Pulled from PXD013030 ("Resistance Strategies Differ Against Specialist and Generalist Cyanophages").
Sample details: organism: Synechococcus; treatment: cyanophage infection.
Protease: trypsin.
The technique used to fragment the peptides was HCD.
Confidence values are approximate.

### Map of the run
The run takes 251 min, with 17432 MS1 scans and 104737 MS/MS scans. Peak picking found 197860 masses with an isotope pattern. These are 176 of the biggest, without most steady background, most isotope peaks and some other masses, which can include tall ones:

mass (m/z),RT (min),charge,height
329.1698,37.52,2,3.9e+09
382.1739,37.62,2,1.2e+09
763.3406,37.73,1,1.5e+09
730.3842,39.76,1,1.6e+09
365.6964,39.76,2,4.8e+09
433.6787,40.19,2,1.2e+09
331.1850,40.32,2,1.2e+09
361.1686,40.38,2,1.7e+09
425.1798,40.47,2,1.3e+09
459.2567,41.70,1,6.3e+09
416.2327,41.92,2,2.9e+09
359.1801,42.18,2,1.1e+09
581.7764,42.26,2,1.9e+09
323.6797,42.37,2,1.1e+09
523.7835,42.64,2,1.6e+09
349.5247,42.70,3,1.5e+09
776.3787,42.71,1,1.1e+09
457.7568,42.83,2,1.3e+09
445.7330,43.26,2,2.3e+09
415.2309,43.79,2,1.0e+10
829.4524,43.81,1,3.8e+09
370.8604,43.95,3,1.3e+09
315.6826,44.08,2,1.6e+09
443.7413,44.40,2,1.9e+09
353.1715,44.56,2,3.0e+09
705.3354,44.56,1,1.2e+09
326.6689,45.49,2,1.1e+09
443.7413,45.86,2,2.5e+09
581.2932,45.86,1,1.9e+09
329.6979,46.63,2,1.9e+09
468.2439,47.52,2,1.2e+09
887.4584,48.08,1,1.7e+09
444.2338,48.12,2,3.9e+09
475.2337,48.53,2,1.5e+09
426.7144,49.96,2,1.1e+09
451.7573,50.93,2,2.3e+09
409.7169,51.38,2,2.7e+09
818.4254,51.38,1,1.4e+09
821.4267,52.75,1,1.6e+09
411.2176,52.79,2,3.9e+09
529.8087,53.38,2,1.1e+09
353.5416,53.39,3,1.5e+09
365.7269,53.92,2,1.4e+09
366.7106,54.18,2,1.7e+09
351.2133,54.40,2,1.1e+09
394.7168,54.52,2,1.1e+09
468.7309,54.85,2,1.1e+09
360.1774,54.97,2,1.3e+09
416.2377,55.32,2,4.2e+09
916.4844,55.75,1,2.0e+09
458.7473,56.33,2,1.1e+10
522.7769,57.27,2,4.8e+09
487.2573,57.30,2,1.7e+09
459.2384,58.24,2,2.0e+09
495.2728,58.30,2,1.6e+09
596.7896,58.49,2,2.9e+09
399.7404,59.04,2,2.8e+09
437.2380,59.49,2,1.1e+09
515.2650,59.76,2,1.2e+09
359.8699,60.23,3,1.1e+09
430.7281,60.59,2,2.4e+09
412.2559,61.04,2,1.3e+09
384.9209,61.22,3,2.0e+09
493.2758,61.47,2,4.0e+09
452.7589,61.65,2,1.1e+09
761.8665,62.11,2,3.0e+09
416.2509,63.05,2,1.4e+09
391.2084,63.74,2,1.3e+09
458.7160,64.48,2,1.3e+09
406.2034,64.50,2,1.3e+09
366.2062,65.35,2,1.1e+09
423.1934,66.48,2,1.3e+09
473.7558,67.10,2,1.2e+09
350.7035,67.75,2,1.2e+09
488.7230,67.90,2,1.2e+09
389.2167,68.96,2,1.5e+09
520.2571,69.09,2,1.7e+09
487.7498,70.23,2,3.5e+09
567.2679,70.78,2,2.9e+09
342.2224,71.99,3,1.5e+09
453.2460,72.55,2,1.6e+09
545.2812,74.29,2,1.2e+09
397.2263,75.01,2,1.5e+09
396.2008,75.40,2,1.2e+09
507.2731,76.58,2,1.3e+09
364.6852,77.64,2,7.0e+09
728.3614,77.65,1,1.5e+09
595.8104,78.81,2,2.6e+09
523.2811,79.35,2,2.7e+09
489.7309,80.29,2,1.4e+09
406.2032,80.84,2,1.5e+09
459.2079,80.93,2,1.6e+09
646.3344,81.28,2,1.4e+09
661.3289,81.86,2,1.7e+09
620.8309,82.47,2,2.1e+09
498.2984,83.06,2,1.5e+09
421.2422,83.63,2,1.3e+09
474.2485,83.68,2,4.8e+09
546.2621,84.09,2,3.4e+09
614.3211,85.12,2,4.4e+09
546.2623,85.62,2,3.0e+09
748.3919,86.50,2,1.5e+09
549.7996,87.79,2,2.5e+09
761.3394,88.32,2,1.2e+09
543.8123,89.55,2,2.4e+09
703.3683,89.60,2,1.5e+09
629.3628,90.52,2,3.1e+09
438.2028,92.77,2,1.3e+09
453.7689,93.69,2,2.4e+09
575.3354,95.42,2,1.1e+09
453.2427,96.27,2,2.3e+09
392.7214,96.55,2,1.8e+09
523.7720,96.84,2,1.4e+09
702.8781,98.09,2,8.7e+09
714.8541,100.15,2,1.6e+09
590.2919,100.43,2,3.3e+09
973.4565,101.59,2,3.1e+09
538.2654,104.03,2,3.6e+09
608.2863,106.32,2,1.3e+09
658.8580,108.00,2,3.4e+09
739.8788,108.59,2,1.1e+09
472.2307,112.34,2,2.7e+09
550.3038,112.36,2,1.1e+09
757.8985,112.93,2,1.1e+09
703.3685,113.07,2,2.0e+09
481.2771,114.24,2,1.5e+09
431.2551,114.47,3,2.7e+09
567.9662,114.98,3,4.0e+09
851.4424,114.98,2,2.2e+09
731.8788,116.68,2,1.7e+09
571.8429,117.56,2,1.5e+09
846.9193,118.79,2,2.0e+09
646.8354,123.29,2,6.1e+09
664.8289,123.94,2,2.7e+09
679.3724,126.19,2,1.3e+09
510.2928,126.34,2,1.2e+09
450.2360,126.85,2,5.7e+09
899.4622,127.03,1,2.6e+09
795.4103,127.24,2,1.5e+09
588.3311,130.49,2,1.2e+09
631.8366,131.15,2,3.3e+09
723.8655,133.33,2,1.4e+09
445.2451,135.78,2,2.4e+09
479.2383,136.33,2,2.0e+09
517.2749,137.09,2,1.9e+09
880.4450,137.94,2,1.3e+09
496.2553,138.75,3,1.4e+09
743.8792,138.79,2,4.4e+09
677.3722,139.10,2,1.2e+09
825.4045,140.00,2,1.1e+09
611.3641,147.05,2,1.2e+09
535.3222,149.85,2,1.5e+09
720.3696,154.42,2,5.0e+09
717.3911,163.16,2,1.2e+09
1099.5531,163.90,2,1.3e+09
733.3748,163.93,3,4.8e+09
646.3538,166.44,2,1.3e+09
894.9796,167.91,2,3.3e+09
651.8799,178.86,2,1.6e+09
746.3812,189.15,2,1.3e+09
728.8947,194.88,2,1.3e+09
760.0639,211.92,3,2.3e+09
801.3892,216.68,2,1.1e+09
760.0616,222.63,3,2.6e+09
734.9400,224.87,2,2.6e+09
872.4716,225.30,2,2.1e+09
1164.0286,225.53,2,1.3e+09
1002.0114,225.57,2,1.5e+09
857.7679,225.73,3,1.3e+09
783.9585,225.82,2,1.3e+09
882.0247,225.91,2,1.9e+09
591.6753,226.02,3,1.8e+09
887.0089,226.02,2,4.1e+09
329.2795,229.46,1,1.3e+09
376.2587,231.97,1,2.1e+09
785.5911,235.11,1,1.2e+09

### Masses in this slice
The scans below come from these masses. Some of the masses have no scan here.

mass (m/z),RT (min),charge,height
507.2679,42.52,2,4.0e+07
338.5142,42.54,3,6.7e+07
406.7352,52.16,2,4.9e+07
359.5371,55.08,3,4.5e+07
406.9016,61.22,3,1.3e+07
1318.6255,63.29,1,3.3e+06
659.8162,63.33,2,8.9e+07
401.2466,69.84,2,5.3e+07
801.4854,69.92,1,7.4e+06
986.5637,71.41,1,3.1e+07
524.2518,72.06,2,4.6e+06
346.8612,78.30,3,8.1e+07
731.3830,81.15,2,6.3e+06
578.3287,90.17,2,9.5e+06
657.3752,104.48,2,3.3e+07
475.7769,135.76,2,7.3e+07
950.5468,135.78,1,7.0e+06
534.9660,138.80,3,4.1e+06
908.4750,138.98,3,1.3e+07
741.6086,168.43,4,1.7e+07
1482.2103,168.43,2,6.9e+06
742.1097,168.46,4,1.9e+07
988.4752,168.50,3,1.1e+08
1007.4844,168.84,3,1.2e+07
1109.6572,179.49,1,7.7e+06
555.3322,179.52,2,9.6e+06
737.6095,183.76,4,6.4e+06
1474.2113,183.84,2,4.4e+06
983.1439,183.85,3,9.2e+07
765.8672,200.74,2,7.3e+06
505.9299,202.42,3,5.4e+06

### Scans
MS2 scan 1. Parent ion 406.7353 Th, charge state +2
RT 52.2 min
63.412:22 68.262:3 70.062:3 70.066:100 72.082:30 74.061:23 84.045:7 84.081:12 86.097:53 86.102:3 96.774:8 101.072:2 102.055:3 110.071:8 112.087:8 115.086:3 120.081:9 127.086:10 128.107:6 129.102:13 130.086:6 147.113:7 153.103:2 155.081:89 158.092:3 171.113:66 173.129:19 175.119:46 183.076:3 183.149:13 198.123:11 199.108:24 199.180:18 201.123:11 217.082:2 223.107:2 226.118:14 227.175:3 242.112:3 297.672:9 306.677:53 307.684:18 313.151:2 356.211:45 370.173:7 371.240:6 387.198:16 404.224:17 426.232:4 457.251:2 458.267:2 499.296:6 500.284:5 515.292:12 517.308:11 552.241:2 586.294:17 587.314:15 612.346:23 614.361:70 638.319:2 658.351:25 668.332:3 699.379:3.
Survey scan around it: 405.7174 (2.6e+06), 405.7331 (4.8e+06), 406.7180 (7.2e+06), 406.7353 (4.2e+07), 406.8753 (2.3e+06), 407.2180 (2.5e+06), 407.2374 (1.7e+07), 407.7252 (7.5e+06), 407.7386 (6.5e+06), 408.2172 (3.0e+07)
Fragment ions: no assignments
Candidates: no reliable match

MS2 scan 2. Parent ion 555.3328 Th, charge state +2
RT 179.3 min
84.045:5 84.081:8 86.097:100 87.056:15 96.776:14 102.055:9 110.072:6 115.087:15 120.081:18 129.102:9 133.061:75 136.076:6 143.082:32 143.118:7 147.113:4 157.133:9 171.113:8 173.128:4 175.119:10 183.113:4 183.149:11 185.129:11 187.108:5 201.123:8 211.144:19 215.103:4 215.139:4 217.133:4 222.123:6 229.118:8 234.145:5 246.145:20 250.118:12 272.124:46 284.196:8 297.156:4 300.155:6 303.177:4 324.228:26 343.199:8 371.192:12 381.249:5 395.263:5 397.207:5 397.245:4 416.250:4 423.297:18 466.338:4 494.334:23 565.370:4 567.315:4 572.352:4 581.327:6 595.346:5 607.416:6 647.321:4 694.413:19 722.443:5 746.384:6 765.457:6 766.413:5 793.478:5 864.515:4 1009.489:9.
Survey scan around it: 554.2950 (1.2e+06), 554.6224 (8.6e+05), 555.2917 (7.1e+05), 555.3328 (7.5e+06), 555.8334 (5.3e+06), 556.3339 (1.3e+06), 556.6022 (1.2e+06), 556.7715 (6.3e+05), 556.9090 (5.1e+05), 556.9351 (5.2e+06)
Fragment ions:
- y1 +N, 133.061
- y2 +I, 246.145
- y4 +VA, 416.250
- b2 +AA, 143.082
- b3 +E, 272.124
- b4 +V, 371.192
- b6 +PL, 581.327
- b7 +I, 694.413
- b8 +V, 793.478
- b9 +A, 864.515
- y2-NH3, 229.118
- y3-NH3, 300.155
- y7-NH3, 722.443
- a2, 115.087
- a4, 343.199
- internal VA-CO, 143.118
- internal AI-CO, 157.133
- internal VA, 171.113
- internal PL-CO, 183.149
- internal AI, 185.129
- internal PL, 211.144
- internal IVA, 284.196
- internal PLI, 324.228
- internal AEVP, 397.207
- internal VPLI, 423.297
- internal PLIVA, 494.334
- internal PLIVAI, 607.416
- imm E-H2O, 84.045
- imm L/I, 86.097
- imm N, 87.056
- imm E, 102.055
Candidates:
- AAEVPLIVAIN	95%

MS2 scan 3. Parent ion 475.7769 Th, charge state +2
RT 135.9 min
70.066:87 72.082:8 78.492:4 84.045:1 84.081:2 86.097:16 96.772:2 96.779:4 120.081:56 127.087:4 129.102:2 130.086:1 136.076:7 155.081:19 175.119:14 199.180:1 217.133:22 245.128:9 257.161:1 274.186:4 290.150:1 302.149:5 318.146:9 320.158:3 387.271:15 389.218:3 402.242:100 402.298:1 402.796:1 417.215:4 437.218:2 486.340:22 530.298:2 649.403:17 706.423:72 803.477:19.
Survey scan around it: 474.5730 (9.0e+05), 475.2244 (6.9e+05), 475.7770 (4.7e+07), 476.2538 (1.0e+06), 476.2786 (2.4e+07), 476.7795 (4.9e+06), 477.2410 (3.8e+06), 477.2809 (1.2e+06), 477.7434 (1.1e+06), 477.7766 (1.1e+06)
Fragment ions:
- y1 +R, 175.119
- y2 +V, 274.186
- y3 +L, 387.271
- y4 +V, 486.340
- y5 +Y, 649.403
- y6 +G, 706.423
- y7 +P, 803.477
- y7++, 402.242
- b2 +FP, 245.128
- b3 +G, 302.149
- y2-NH3, 257.161
- a2, 217.133
- internal PG-CO, 127.087
- internal PG, 155.081
- internal PGY, 318.146
- internal GYV, 320.158
- internal PGYV, 417.215
- internal PGYVL, 530.298
- imm P, 70.066
- imm V, 72.082
- imm L/I, 86.097
- imm F, 120.081
- imm Y, 136.076
Candidates:
- FPGYVLVR	99%

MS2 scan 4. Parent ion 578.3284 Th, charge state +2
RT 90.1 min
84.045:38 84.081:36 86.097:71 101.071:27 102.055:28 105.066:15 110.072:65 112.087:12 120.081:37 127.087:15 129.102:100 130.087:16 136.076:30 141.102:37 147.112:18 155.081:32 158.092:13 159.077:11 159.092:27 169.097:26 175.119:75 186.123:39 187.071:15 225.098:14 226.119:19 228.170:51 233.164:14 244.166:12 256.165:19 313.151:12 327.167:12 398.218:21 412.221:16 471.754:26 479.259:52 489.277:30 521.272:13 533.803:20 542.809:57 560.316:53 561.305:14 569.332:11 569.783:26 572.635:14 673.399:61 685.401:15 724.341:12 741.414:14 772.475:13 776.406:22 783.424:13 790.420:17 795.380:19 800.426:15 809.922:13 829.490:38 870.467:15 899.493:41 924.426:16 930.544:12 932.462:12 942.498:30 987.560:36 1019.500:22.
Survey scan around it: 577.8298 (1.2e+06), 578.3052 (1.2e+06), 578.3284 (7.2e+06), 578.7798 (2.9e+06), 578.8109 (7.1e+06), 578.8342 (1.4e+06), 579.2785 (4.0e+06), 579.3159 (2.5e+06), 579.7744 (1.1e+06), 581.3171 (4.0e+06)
Fragment ions:
- y1 +R, 175.119
- y5, 489.277
- y6 +A, 560.316
- y7 +I, 673.399
- y8 +V, 772.475
- y9 +G, 829.490
- y10 +T, 930.544
- y11 +G, 987.560
- y12++ +P, 542.809
- b2 +AP, 169.097
- b3 +G, 226.119
- b4 +T, 327.167
- y1-NH3, 158.092
- y12-H2O++, 533.803
- a2, 141.102
- internal PGTG, 313.151
- internal PGTGV, 412.221
- imm L/I, 86.097
- imm R-NH3, 112.087
Candidates:
- APGTGVIAGGSIR	99%

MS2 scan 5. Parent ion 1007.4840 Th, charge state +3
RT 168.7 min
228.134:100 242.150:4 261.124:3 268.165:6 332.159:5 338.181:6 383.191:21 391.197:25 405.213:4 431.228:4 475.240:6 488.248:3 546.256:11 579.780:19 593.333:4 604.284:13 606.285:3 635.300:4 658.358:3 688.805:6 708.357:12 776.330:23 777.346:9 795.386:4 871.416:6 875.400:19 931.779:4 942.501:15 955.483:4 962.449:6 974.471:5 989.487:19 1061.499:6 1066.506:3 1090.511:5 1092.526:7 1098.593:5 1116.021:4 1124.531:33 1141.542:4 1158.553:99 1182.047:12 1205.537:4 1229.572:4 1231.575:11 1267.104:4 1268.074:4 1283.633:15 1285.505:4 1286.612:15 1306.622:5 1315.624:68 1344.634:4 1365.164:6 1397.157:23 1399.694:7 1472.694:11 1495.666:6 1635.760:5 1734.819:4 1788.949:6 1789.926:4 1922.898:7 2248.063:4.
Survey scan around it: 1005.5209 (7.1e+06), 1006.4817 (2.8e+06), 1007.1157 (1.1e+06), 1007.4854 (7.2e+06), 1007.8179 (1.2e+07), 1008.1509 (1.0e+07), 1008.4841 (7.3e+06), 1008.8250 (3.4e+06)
Fragment ions:
- y2 +YR, 338.181
- y3 +H, 475.240
- y4 +E, 604.284
- y6 +GD, 776.330
- y7 +V, 875.400
- y8 +V, 974.471
- y9 +S, 1061.499
- y10 +P, 1158.553
- y10++, 579.780
- y12 +LQ, 1399.694
- y17, 1922.898
- y20 +PLD, 2248.063
- y20++, 1124.531
- y21++ +D, 1182.047
- y22++ +V, 1231.575
- y23++ +A, 1267.104
- y24++ +P, 1315.624
- y25++ +Y, 1397.157
- y25+++, 931.779
- b2 +(cam)-GI, 228.134
- b3 +Y, 391.197
- b4 +P, 488.248
- b6 +AV, 658.358
- b12, 1286.612
- b16, 1734.819
- y11-NH3++, 635.300
- y20-CH4SO++, 1092.526
- y20-NH3++, 1116.021
- y24-CH4SO++, 1283.633
- y24-H2O++, 1306.622
- y25-CH4SO++, 1365.164
- internal LQ, 242.150
- internal YP, 261.124
- internal PAV, 268.165
- internal YPA, 332.159
- internal PAVD, 383.191
- internal YPAV, 431.228
- internal PAVDPL, 593.333
- y6 isotope, 777.346
Candidates:
- (cam)-GIYPAVDPLDSTSTM(ox)LQPSVVGDEHYR	75%
- another sequence or form	25%

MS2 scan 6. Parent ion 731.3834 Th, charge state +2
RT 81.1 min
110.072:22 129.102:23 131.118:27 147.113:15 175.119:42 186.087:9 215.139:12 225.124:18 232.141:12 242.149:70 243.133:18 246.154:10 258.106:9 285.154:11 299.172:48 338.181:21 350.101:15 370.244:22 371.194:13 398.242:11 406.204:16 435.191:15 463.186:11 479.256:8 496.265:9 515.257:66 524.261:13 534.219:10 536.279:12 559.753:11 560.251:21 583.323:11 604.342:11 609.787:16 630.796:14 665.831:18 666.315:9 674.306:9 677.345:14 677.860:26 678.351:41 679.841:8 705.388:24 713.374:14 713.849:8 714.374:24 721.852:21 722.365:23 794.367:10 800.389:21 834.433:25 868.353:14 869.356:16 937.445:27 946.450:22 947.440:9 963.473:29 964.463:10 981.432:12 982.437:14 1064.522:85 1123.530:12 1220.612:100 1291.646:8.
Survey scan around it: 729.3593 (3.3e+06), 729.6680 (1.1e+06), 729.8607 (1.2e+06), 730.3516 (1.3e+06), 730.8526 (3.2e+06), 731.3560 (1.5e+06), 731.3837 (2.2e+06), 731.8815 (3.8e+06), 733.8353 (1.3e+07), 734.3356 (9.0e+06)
Fragment ions:
- y1 +R, 175.119
- y2 +A, 246.154
- y6, 604.342
- y7 +T, 705.388
- y8 +E, 834.433
- y9 +E, 963.473
- y10 +T, 1064.522
- y12 +GV, 1220.612
- b2 +IQ, 242.149
- b3 +G, 299.172
- b4 +V, 398.242
- y9-NH3, 946.450
- y13-H2O++, 665.831
- b2-NH3, 225.124
- a4, 370.244
- internal QG, 186.087
- internal QGV, 285.154
- y9-NH3 isotope, 947.440
- y9 isotope, 964.463
Candidates:
- IQGVTEETTTGVAR	99%

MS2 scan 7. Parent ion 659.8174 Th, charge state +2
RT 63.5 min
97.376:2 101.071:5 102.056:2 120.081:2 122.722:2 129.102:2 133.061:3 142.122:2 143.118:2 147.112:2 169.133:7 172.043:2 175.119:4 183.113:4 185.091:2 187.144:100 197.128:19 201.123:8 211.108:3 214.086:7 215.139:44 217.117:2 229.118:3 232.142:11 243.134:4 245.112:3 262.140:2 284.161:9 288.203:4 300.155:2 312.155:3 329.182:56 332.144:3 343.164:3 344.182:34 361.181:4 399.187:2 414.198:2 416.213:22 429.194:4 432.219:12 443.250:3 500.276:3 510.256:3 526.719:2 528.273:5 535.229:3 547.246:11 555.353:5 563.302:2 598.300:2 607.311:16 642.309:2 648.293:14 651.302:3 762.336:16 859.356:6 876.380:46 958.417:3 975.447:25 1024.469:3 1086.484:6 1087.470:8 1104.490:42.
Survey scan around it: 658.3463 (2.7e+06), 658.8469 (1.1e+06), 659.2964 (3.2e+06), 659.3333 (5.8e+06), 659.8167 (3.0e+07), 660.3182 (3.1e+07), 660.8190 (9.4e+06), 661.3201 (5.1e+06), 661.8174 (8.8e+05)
Fragment ions:
- y1 +R, 175.119
- y2 +G, 232.142
- y3 +E, 361.181
- y4 +A, 432.219
- y5 +D, 547.246
- y6 +T, 648.293
- y7 +N, 762.336
- y8 +N, 876.380
- y9 +V, 975.447
- y10 +E, 1104.490
- b2 +TI, 215.139
- b3 +E, 344.182
- b4 +V, 443.250
- y8-NH3, 859.356
- y10-H2O, 1086.484
- b2-H2O, 197.128
- a2, 187.144
- precursor-NH3++, 651.302
- internal EV-CO, 201.123
- internal EV-H2O, 211.108
- internal EV, 229.118
- internal IE, 243.134
- internal EVN, 343.164
- imm E, 102.056
Candidates:
- TIEVNNTDAEGR	99%

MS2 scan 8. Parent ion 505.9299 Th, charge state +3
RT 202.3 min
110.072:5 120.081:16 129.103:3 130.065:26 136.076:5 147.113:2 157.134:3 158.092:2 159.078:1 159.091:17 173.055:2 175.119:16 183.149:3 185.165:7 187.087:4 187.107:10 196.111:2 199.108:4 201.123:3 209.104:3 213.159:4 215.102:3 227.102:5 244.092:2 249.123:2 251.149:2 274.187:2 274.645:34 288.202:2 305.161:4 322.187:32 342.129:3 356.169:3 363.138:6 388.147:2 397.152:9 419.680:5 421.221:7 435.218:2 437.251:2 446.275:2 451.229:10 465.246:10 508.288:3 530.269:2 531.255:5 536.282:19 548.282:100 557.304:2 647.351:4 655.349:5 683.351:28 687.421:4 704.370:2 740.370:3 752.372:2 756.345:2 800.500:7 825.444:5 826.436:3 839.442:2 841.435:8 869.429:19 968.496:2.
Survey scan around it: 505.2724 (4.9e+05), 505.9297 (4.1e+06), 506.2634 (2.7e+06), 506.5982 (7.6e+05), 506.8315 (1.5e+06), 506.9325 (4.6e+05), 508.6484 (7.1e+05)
Fragment ions:
- y1 +R, 175.119
- y2 +F, 322.187
- y3 +E, 451.229
- y4 +P, 548.282
- y4++, 274.645
- y5 +V, 647.351
- b2 +DV, 215.102
- b4 +IH, 465.246
- b5 +A, 536.282
- b6 +F, 683.351
- b7 +W, 869.429
- b7++, 435.218
- b8 +V, 968.496
- y1-NH3, 158.092
- y2-NH3, 305.161
- y4-H2O, 530.269
- y4-NH3, 531.255
- a2, 187.107
- a4, 437.251
- a5, 508.288
- a6, 655.349
- a7, 841.435
- internal VI-CO, 185.165
- internal PE-CO, 199.108
- internal HA, 209.104
- internal VI, 213.159
- internal PE, 227.102
- internal IH, 251.149
- internal HAF, 356.169
- imm H, 110.072
- imm F, 120.081
- imm W, 159.091
Candidates:
- DVIHAFWVPEFR	99%

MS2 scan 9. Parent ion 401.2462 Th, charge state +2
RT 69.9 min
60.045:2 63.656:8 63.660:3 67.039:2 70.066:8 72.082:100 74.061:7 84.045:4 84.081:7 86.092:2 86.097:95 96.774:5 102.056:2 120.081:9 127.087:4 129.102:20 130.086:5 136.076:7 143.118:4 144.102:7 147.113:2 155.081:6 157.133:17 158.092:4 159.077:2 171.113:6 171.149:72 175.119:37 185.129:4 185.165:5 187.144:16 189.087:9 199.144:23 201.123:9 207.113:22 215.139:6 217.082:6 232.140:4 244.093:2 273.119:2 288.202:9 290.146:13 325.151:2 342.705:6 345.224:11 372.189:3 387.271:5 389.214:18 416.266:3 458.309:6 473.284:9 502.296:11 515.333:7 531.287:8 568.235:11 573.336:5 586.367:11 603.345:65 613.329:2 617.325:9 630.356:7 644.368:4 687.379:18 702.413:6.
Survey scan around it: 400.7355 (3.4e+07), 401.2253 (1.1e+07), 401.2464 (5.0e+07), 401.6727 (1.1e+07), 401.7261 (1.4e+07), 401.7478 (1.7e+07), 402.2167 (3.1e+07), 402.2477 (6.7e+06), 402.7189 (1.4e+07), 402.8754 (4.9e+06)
Fragment ions:
- y1 +R, 175.119
- y2 +D, 290.146
- y3 +V, 389.214
- y4 +I, 502.296
- y5 +T, 603.345
- y6 +V, 702.413
- b2 +VV, 199.144
- y1-NH3, 158.092
- y2-NH3, 273.119
- y3-NH3, 372.189
- y6-H2O++, 342.705
- a2, 171.149
- internal TI-CO, 187.144
- internal VT, 201.123
- internal TI, 215.139
- imm V, 72.082
- imm T, 74.061
- imm L/I, 86.097
Candidates:
- VVTIVDR	99%

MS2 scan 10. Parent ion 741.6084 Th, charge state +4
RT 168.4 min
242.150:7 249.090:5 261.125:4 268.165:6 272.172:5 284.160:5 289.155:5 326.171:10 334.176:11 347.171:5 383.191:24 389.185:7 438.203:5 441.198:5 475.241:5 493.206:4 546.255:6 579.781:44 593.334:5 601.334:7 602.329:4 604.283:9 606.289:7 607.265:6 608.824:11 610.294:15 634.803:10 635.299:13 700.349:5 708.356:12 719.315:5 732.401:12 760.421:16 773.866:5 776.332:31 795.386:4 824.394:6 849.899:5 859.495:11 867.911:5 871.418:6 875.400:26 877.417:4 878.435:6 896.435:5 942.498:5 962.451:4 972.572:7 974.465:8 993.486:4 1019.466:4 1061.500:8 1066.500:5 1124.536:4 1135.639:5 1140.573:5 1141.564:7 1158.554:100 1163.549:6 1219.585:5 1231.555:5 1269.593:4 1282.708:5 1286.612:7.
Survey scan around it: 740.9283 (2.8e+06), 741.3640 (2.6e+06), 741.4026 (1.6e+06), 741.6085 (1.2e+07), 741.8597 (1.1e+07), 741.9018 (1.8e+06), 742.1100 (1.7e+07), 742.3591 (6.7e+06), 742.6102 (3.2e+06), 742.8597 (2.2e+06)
Fragment ions:
- y3 +HYR, 475.241
- y4 +E, 604.283
- y5 +D, 719.315
- y6 +G, 776.332
- y7 +V, 875.400
- y7++, 438.203
- y8 +V, 974.465
- y9 +S, 1061.500
- y10 +P, 1158.554
- y10++, 579.781
- y11 +Q, 1286.612
- y12++ +L, 700.349
- y13++ +M(ox), 773.866
- y14++ +T, 824.394
- y15++ +S, 867.911
- y18++ +DST, 1019.466
- y20++ +PL, 1124.536
- y24+++, 877.417
- b3 +GIY, 334.176
- b6 +PAV, 601.334
- y11-NH3, 1269.593
- y11-H2O++, 634.803
- y11-NH3++, 635.299
- internal LQ, 242.150
- internal TM(ox), 249.090
- internal YP, 261.125
- internal PAV, 268.165
- internal PSV, 284.160
- internal DPL, 326.171
- internal PAVD, 383.191
- internal M(ox)LQ, 389.185
- internal DPLD, 441.198
- internal PAVDPL, 593.334
- b6 isotope, 602.329
Candidates:
- GIYPAVDPLDSTSTM(ox)LQPSVVGDEHYR	99%

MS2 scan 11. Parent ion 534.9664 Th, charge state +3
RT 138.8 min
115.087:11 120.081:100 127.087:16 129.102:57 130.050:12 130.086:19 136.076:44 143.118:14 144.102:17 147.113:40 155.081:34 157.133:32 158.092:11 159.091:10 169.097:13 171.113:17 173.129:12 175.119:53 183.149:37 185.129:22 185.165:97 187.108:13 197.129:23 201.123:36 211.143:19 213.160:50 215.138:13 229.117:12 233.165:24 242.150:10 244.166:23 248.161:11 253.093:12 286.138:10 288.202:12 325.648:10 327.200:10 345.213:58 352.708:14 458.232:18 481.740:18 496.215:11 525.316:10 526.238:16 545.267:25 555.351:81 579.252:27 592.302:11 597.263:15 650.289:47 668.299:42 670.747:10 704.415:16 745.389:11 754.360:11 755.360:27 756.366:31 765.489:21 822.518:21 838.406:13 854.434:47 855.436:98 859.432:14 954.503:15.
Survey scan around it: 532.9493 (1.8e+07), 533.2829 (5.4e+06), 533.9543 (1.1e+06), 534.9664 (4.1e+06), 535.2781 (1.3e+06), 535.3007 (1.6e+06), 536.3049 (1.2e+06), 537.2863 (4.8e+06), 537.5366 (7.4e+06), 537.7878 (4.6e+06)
Fragment ions:
- y1 +K, 147.113
- y2 +T, 248.161
- y3 +P, 345.213
- y5 +PL, 555.351
- y7 +PI, 765.489
- b2 +DH, 253.093
- b5 +TAA, 496.215
- b6 +T, 597.263
- b7 +A, 668.299
- b9 +IG, 838.406
- y1-H2O, 129.102
- y1-NH3, 130.086
- y3-H2O, 327.200
- b6-H2O, 579.252
- b7-H2O, 650.289
- b7-H2O++, 325.648
- internal AIG, 242.150
Candidates:
- DHTAATAIGPIPLPTK	99%

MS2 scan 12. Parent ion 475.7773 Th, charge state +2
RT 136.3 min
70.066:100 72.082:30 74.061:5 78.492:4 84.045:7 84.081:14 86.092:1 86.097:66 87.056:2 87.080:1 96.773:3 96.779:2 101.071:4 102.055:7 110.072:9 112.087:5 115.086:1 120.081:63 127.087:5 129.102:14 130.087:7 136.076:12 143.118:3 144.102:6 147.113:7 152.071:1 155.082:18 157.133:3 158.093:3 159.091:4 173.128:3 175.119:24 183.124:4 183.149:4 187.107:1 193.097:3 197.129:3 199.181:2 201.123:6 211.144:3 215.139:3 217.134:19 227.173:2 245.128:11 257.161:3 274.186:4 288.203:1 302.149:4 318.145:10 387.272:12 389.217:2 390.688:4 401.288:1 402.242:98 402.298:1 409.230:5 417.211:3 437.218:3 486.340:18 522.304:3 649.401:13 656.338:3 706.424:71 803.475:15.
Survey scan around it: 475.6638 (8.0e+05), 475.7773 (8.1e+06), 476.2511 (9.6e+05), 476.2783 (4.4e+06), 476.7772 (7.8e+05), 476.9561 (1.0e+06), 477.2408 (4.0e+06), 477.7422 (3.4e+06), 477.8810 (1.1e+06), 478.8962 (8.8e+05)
The same precursor as scan 3 and at about the same time. The peaks in common include that scan's y1, y2, y3, y4, y5, y6, y7 and y7++.
Fragment ions:
- y1 +R, 175.119
- y2 +V, 274.186
- y3 +L, 387.272
- y4 +V, 486.340
- y5 +Y, 649.401
- y6 +G, 706.424
- y7 +P, 803.475
- y7++, 402.242
- b2 +FP, 245.128
- b3 +G, 302.149
- y1-NH3, 158.093
- y2-NH3, 257.161
- a2, 217.134
- internal PG-CO, 127.087
- internal PG, 155.082
- internal PGY, 318.145
- internal PGYV, 417.211
- imm P, 70.066
- imm V, 72.082
- imm L/I, 86.097
- imm R-NH3, 112.087
- imm F, 120.081
- imm Y, 136.076
Candidates:
- FPGYVLVR	99%

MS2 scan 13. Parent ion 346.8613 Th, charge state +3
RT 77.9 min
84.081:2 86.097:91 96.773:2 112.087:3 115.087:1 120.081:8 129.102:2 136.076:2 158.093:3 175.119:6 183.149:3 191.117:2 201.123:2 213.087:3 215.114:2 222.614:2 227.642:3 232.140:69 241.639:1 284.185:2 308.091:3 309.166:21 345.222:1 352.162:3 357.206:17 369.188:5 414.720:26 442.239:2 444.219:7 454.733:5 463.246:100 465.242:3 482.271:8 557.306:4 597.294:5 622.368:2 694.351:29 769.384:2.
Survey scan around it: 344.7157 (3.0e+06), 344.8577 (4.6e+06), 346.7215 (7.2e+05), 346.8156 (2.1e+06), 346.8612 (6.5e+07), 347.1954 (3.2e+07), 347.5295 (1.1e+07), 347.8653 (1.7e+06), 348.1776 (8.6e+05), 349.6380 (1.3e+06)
Fragment ions:
- y1 +R, 175.119
- y2 +G, 232.140
- y4 +PD, 444.219
- y4++, 222.614
- y5 +L, 557.306
- y6++ +R, 357.206
- y7++ +D, 414.720
- y8++ +P, 463.246
- y8+++, 309.166
- b4, 482.271
- b4++, 241.639
- y1-NH3, 158.093
- y2-NH3, 215.114
- y8-NH3++, 454.733
- b4-NH3, 465.242
- a2, 183.149
- internal PD, 213.087
- internal PDR, 369.188
- internal PDRLPD, 694.351
- imm L/I, 86.097
- imm R-NH3, 112.087
Candidates:
- IPDRLPDGR	50%
- LPDRLPDGR	50%

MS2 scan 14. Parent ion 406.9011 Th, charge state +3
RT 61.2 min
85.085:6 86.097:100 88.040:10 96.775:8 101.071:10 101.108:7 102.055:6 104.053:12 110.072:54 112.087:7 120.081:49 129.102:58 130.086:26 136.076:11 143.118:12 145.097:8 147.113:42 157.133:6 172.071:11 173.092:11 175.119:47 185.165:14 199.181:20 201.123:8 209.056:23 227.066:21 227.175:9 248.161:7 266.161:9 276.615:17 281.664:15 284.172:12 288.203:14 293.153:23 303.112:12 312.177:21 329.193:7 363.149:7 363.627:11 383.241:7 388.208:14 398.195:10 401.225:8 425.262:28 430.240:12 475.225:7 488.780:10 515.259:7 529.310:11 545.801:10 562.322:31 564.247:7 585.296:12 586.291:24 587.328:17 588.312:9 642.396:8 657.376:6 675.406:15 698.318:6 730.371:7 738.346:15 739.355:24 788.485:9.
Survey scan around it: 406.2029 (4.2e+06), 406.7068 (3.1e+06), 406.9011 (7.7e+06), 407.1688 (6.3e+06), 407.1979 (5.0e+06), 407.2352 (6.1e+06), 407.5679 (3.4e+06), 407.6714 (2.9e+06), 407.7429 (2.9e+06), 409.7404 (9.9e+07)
Fragment ions:
- y1 +R, 175.119
- y2 +H, 312.177
- y3 +I, 425.262
- y4 +H, 562.322
- y4++, 281.664
- y5 +L, 675.406
- y6 +L, 788.485
- y8++ +GM, 488.780
- y9++ +N, 545.801
- b6, 657.376
- b6++, 329.193
- a1, 101.108
- precursor-NH3+++, 401.225
- internal NGM, 303.112
- internal HIH, 388.208
- imm L/I, 86.097
- imm M, 104.053
- imm H, 110.072
- imm R-NH3, 112.087
Candidates:
- KNGMLLHIHR	99%

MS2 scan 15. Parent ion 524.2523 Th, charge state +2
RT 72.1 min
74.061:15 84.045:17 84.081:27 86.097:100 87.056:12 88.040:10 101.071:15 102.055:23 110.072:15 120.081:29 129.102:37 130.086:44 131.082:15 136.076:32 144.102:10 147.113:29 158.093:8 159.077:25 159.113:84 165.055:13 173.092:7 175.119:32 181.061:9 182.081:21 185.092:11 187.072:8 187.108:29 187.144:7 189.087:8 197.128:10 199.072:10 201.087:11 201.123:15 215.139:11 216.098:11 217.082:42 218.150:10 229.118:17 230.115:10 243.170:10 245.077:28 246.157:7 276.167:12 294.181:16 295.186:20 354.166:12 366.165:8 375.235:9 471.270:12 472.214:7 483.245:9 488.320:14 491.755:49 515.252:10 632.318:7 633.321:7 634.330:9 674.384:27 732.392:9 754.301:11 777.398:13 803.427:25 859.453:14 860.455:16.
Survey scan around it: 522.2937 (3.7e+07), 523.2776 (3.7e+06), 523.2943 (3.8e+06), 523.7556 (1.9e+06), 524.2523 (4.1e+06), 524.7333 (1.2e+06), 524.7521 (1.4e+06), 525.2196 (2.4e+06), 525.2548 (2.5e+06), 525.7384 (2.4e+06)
Fragment ions:
- y1 +R, 175.119
- y2 +T, 276.167
- y3 +V, 375.235
- y4 +L, 488.320
- y6 +GE, 674.384
- y7 +E, 803.427
- b2 +DE, 245.077
- y1-NH3, 158.093
- a1, 88.040
- a2, 217.082
- precursor-H2O++, 515.252
- imm T, 74.061
- imm E-H2O, 84.045
- imm L/I, 86.097
- imm E, 102.055
Candidates:
- DEEGELVTR	99%

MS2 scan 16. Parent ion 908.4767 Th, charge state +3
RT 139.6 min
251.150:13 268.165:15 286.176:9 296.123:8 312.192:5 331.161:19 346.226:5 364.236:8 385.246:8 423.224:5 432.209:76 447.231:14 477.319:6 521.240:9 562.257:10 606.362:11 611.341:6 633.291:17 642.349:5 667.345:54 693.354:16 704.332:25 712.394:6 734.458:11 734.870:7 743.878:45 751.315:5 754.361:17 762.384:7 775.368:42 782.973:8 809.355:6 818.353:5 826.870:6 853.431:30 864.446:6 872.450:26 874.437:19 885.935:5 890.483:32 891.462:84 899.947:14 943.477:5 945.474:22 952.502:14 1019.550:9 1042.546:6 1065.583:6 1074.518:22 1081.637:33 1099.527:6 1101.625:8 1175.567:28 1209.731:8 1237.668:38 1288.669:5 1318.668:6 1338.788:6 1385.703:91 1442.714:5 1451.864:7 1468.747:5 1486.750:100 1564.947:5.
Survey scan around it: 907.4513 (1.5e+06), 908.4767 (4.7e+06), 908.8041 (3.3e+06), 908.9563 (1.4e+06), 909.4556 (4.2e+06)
Fragment ions: no assignments
Candidates: unknown

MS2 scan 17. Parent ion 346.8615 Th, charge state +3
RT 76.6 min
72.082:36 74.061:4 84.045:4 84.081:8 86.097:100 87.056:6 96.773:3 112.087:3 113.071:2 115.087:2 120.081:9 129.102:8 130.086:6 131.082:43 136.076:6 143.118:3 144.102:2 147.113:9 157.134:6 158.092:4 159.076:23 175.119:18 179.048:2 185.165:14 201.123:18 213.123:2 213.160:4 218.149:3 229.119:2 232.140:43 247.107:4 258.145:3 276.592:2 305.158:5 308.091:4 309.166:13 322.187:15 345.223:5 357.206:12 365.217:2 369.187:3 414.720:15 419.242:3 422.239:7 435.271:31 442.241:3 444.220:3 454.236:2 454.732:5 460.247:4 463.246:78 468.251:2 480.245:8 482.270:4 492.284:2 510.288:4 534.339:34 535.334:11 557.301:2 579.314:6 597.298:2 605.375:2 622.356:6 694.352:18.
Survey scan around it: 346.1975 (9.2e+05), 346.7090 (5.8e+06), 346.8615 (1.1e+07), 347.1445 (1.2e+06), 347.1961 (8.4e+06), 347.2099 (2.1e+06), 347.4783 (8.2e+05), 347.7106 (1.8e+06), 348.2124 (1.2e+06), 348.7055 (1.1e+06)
Fragment ions:
- y1 +R, 175.119
- y2 +G, 232.140
- y4 +PD, 444.220
- y5 +L, 557.301
- y6++ +R, 357.206
- y7++ +D, 414.720
- y8++ +P, 463.246
- y8+++, 309.166
- b4, 482.270
- y1-NH3, 158.092
- y8-H2O++, 454.236
- y8-NH3++, 454.732
- internal PDR, 369.187
- internal PDRLPD, 694.352
- imm L/I, 86.097
- imm R-NH3, 112.087
Candidates:
- IPDRLPDGR	50%
- LPDRLPDGR	50%

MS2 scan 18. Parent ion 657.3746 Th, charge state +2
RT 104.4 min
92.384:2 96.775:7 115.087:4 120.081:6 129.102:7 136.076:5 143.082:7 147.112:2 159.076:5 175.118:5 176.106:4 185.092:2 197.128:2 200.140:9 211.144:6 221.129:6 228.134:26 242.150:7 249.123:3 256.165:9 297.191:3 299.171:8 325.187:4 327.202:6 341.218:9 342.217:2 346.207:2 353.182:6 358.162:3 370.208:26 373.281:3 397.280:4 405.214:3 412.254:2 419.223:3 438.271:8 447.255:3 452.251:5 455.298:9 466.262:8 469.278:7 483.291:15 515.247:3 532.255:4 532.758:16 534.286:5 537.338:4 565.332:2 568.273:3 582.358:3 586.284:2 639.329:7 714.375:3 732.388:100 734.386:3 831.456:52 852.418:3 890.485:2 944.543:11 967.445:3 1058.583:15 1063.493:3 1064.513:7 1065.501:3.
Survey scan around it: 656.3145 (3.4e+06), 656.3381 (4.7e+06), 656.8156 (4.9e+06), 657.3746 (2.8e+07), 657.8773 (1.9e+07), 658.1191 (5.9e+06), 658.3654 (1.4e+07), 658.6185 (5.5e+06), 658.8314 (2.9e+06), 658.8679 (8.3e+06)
Fragment ions:
- y1 +K, 147.112
- y4 +GAA, 346.207
- y5 +T, 447.255
- y6 +S, 534.286
- y8 +PT, 732.388
- y9 +V, 831.456
- y10 +I, 944.543
- y11 +N, 1058.583
- b2 +AA, 143.082
- b3 +I, 256.165
- b4 +N, 370.208
- b5 +I, 483.291
- b6 +V, 582.358
- y1-H2O, 129.102
- y2-H2O, 200.140
- y8-H2O, 714.375
- b4-NH3, 353.182
- b5-NH3, 466.262
- b6-NH3, 565.332
- a2, 115.087
- a4, 342.217
- a5, 455.298
- internal TG, 159.076
- internal VP, 197.128
- internal IN, 228.134
- internal AIN, 299.171
- internal NIV, 327.202
- internal INI, 341.218
- internal AINI, 412.254
- internal PTSTGA, 515.247
Candidates:
- AAINIVPTSTGAAK	99%

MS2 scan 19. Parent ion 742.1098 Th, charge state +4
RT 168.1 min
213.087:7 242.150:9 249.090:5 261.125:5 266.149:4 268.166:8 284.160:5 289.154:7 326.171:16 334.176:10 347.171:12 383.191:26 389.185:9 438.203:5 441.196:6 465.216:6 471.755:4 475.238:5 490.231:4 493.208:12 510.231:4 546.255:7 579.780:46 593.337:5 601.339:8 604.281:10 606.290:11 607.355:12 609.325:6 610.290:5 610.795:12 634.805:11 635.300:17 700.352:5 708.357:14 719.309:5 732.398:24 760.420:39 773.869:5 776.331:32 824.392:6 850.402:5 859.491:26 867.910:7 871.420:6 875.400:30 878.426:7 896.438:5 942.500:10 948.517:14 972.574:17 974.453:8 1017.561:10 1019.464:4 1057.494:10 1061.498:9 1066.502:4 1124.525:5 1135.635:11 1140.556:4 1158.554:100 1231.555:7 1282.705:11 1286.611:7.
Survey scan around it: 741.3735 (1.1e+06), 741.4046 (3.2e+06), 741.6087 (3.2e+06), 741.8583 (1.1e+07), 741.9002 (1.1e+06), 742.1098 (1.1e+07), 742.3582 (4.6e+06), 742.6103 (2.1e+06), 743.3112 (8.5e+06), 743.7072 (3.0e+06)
Fragment ions:
- y3 +HYR, 475.238
- y4 +E, 604.281
- y5 +D, 719.309
- y6 +G, 776.331
- y7 +V, 875.400
- y7++, 438.203
- y9 +SV, 1061.498
- y10 +P, 1158.554
- y10++, 579.780
- y11 +Q, 1286.611
- y12++ +L, 700.352
- y13++ +M(ox), 773.869
- y14++ +T, 824.392
- y15++ +S, 867.910
- y18++ +DST, 1019.464
- y20++ +PL, 1124.525
- b3 +GIY, 334.176
- b6 +PAV, 601.339
- y11-H2O++, 634.805
- y11-NH3++, 635.300
- internal DP, 213.087
- internal LQ, 242.150
- internal TM(ox), 249.090
- internal YP, 261.125
- internal PSV-H2O, 266.149
- internal PAV, 268.166
- internal PSV, 284.160
- internal DPL, 326.171
- internal PAVD, 383.191
- internal M(ox)LQ, 389.185
- internal DPLD, 441.196
- internal TM(ox)LQ, 490.231
- internal PAVDPL, 593.337
Candidates:
- GIYPAVDPLDSTSTM(ox)LQPSVVGDEHYR picked at isotope +2	99%

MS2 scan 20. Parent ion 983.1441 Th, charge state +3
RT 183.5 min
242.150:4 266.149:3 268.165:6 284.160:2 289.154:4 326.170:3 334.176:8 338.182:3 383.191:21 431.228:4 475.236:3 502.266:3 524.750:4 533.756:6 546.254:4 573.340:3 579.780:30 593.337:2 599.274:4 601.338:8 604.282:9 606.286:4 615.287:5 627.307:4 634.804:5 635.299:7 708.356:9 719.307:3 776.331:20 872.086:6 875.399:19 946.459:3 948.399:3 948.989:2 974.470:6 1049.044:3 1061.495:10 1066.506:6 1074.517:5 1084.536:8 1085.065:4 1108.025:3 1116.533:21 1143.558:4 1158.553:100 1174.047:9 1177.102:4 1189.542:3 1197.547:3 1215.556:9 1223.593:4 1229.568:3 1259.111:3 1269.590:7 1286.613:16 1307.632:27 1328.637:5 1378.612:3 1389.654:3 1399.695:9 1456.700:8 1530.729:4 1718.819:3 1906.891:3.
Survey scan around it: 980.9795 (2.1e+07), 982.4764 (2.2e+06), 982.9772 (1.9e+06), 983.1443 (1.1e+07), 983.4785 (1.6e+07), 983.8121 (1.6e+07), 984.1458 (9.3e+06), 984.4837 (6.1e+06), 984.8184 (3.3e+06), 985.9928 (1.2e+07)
Against scan 10, the neutral mass is about 15.99 Da lighter. The peaks in common include that scan's y5, y6, y7, y8, y9, y10, y10++ and y11. Moved by the same mass, divided by the ion's charge: that scan's y20++ to 1116.533, y24+++ to 872.086.
Fragment ions:
- y2 +YR, 338.182
- y3 +H, 475.236
- y4 +E, 604.282
- y5 +D, 719.307
- y6 +G, 776.331
- y7 +V, 875.399
- y8 +V, 974.470
- y9 +S, 1061.495
- y10 +P, 1158.553
- y10++, 579.780
- y11 +Q, 1286.613
- y12 +L, 1399.695
- y13 +M, 1530.729
- y15 +ST, 1718.819
- y17 +ST, 1906.891
- y20++ +PLD, 1116.533
- y21++ +D, 1174.047
- y23++ +AV, 1259.111
- y24++ +P, 1307.632
- y24+++, 872.086
- b3 +GIY, 334.176
- b4 +P, 431.228
- b5 +A, 502.266
- b6 +V, 601.338
- y11-NH3, 1269.590
- y11-H2O++, 634.804
- y11-NH3++, 635.299
- y20-NH3++, 1108.025
- a6, 573.340
- internal LQ, 242.150
- internal PSV-H2O, 266.149
- internal PAV, 268.165
- internal PSV, 284.160
- internal DPL, 326.170
- internal PAVD, 383.191
- internal PAVDPL, 593.337
Candidates:
- GIYPAVDPLDSTSTMLQPSVVGDEHYR	99%

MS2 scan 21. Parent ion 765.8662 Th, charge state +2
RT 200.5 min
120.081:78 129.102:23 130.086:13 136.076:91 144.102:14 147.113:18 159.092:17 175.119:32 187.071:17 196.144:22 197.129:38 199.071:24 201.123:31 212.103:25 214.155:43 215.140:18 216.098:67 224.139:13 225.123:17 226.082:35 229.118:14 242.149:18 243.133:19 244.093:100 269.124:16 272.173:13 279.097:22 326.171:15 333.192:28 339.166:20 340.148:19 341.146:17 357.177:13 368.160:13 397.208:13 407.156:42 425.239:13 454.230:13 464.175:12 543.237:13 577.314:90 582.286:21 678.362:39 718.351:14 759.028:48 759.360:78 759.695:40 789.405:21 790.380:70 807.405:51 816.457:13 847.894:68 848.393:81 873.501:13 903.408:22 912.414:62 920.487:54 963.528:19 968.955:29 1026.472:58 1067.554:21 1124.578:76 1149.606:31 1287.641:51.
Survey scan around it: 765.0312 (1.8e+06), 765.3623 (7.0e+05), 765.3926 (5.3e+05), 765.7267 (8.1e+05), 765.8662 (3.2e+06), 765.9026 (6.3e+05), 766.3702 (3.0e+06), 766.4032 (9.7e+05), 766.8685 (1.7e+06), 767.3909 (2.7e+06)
Fragment ions:
- y1 +K, 147.113
- y2 +W, 333.192
- y4 +PF, 577.314
- y5 +T, 678.362
- y6 +E, 807.405
- y7 +I, 920.487
- y8 +F, 1067.554
- y9 +G, 1124.578
- y10 +Y, 1287.641
- b2 +NE, 244.093
- b3 +Y, 407.156
- b4 +G, 464.175
- y1-H2O, 129.102
- y1-NH3, 130.086
- y6-NH3, 790.380
- b2-H2O, 226.082
- a2, 216.098
- internal IE-CO, 215.140
- internal IE-H2O, 225.123
- internal IE, 243.133
- internal YGF, 368.160
- imm F, 120.081
- imm Y, 136.076
- imm W, 159.092
Candidates:
- NEYGFIETPFWK	99%

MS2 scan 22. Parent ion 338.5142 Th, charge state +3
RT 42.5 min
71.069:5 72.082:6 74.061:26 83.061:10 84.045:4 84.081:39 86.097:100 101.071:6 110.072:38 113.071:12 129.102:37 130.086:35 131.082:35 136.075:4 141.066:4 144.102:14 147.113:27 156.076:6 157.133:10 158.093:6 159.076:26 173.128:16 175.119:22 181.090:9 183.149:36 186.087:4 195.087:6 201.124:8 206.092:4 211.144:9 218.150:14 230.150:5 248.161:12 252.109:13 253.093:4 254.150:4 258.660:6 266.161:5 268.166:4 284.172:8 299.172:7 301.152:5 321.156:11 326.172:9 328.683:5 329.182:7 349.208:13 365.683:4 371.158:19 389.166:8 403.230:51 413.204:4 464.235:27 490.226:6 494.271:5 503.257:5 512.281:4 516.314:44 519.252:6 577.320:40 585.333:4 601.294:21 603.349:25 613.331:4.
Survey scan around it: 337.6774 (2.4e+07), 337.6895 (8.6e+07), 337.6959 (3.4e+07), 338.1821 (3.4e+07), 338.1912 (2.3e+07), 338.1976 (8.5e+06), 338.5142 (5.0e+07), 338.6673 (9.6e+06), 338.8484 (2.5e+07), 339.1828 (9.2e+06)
Fragment ions:
- y1 +K, 147.113
- y1++, 74.061
- y2 +H, 284.172
- y4 +LD, 512.281
- b2 +HN, 252.109
- b3 +H, 389.166
- b3++, 195.087
- b6++ +LLD, 365.683
- y1-H2O, 129.102
- y1-NH3, 130.086
- y2-H2O, 266.161
- y4-H2O, 494.271
- b3-H2O, 371.158
- imm K-NH3, 84.081
- imm L/I, 86.097
- imm H, 110.072
Candidates:
- HNHLLDHK	99%

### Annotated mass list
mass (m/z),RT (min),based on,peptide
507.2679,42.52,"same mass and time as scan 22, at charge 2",HNHLLDHK
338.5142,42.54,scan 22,HNHLLDHK
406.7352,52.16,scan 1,no label
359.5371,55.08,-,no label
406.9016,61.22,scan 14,KNGMLLHIHR
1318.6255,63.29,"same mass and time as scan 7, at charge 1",TIEVNNTDAEGR
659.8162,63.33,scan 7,TIEVNNTDAEGR
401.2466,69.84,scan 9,VVTIVDR
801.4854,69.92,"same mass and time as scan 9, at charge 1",VVTIVDR
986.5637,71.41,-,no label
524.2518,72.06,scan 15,DEEGELVTR
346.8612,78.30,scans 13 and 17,IPDRLPDGR (I or L uncertain)
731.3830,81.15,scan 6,IQGVTEETTTGVAR
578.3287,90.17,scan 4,APGTGVIAGGSIR
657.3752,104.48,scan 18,AAINIVPTSTGAAK
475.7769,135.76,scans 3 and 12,FPGYVLVR
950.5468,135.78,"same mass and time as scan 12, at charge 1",FPGYVLVR
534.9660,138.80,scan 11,DHTAATAIGPIPLPTK
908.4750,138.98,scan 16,no label
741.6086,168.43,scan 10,GIYPAVDPLDSTSTM(ox)LQPSVVGDEHYR
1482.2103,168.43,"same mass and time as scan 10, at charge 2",GIYPAVDPLDSTSTM(ox)LQPSVVGDEHYR
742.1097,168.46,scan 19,GIYPAVDPLDSTSTM(ox)LQPSVVGDEHYR picked at isotope +2
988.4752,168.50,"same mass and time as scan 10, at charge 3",GIYPAVDPLDSTSTM(ox)LQPSVVGDEHYR
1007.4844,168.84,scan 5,(cam)-GIYPAVDPLDSTSTM(ox)LQPSVVGDEHYR (uncertain)
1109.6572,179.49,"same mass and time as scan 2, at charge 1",AAEVPLIVAIN
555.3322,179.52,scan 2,AAEVPLIVAIN
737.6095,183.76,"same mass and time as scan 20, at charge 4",GIYPAVDPLDSTSTMLQPSVVGDEHYR
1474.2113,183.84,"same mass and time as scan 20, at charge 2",GIYPAVDPLDSTSTMLQPSVVGDEHYR
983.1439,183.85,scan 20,GIYPAVDPLDSTSTMLQPSVVGDEHYR
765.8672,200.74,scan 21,NEYGFIETPFWK
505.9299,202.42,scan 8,DVIHAFWVPEFR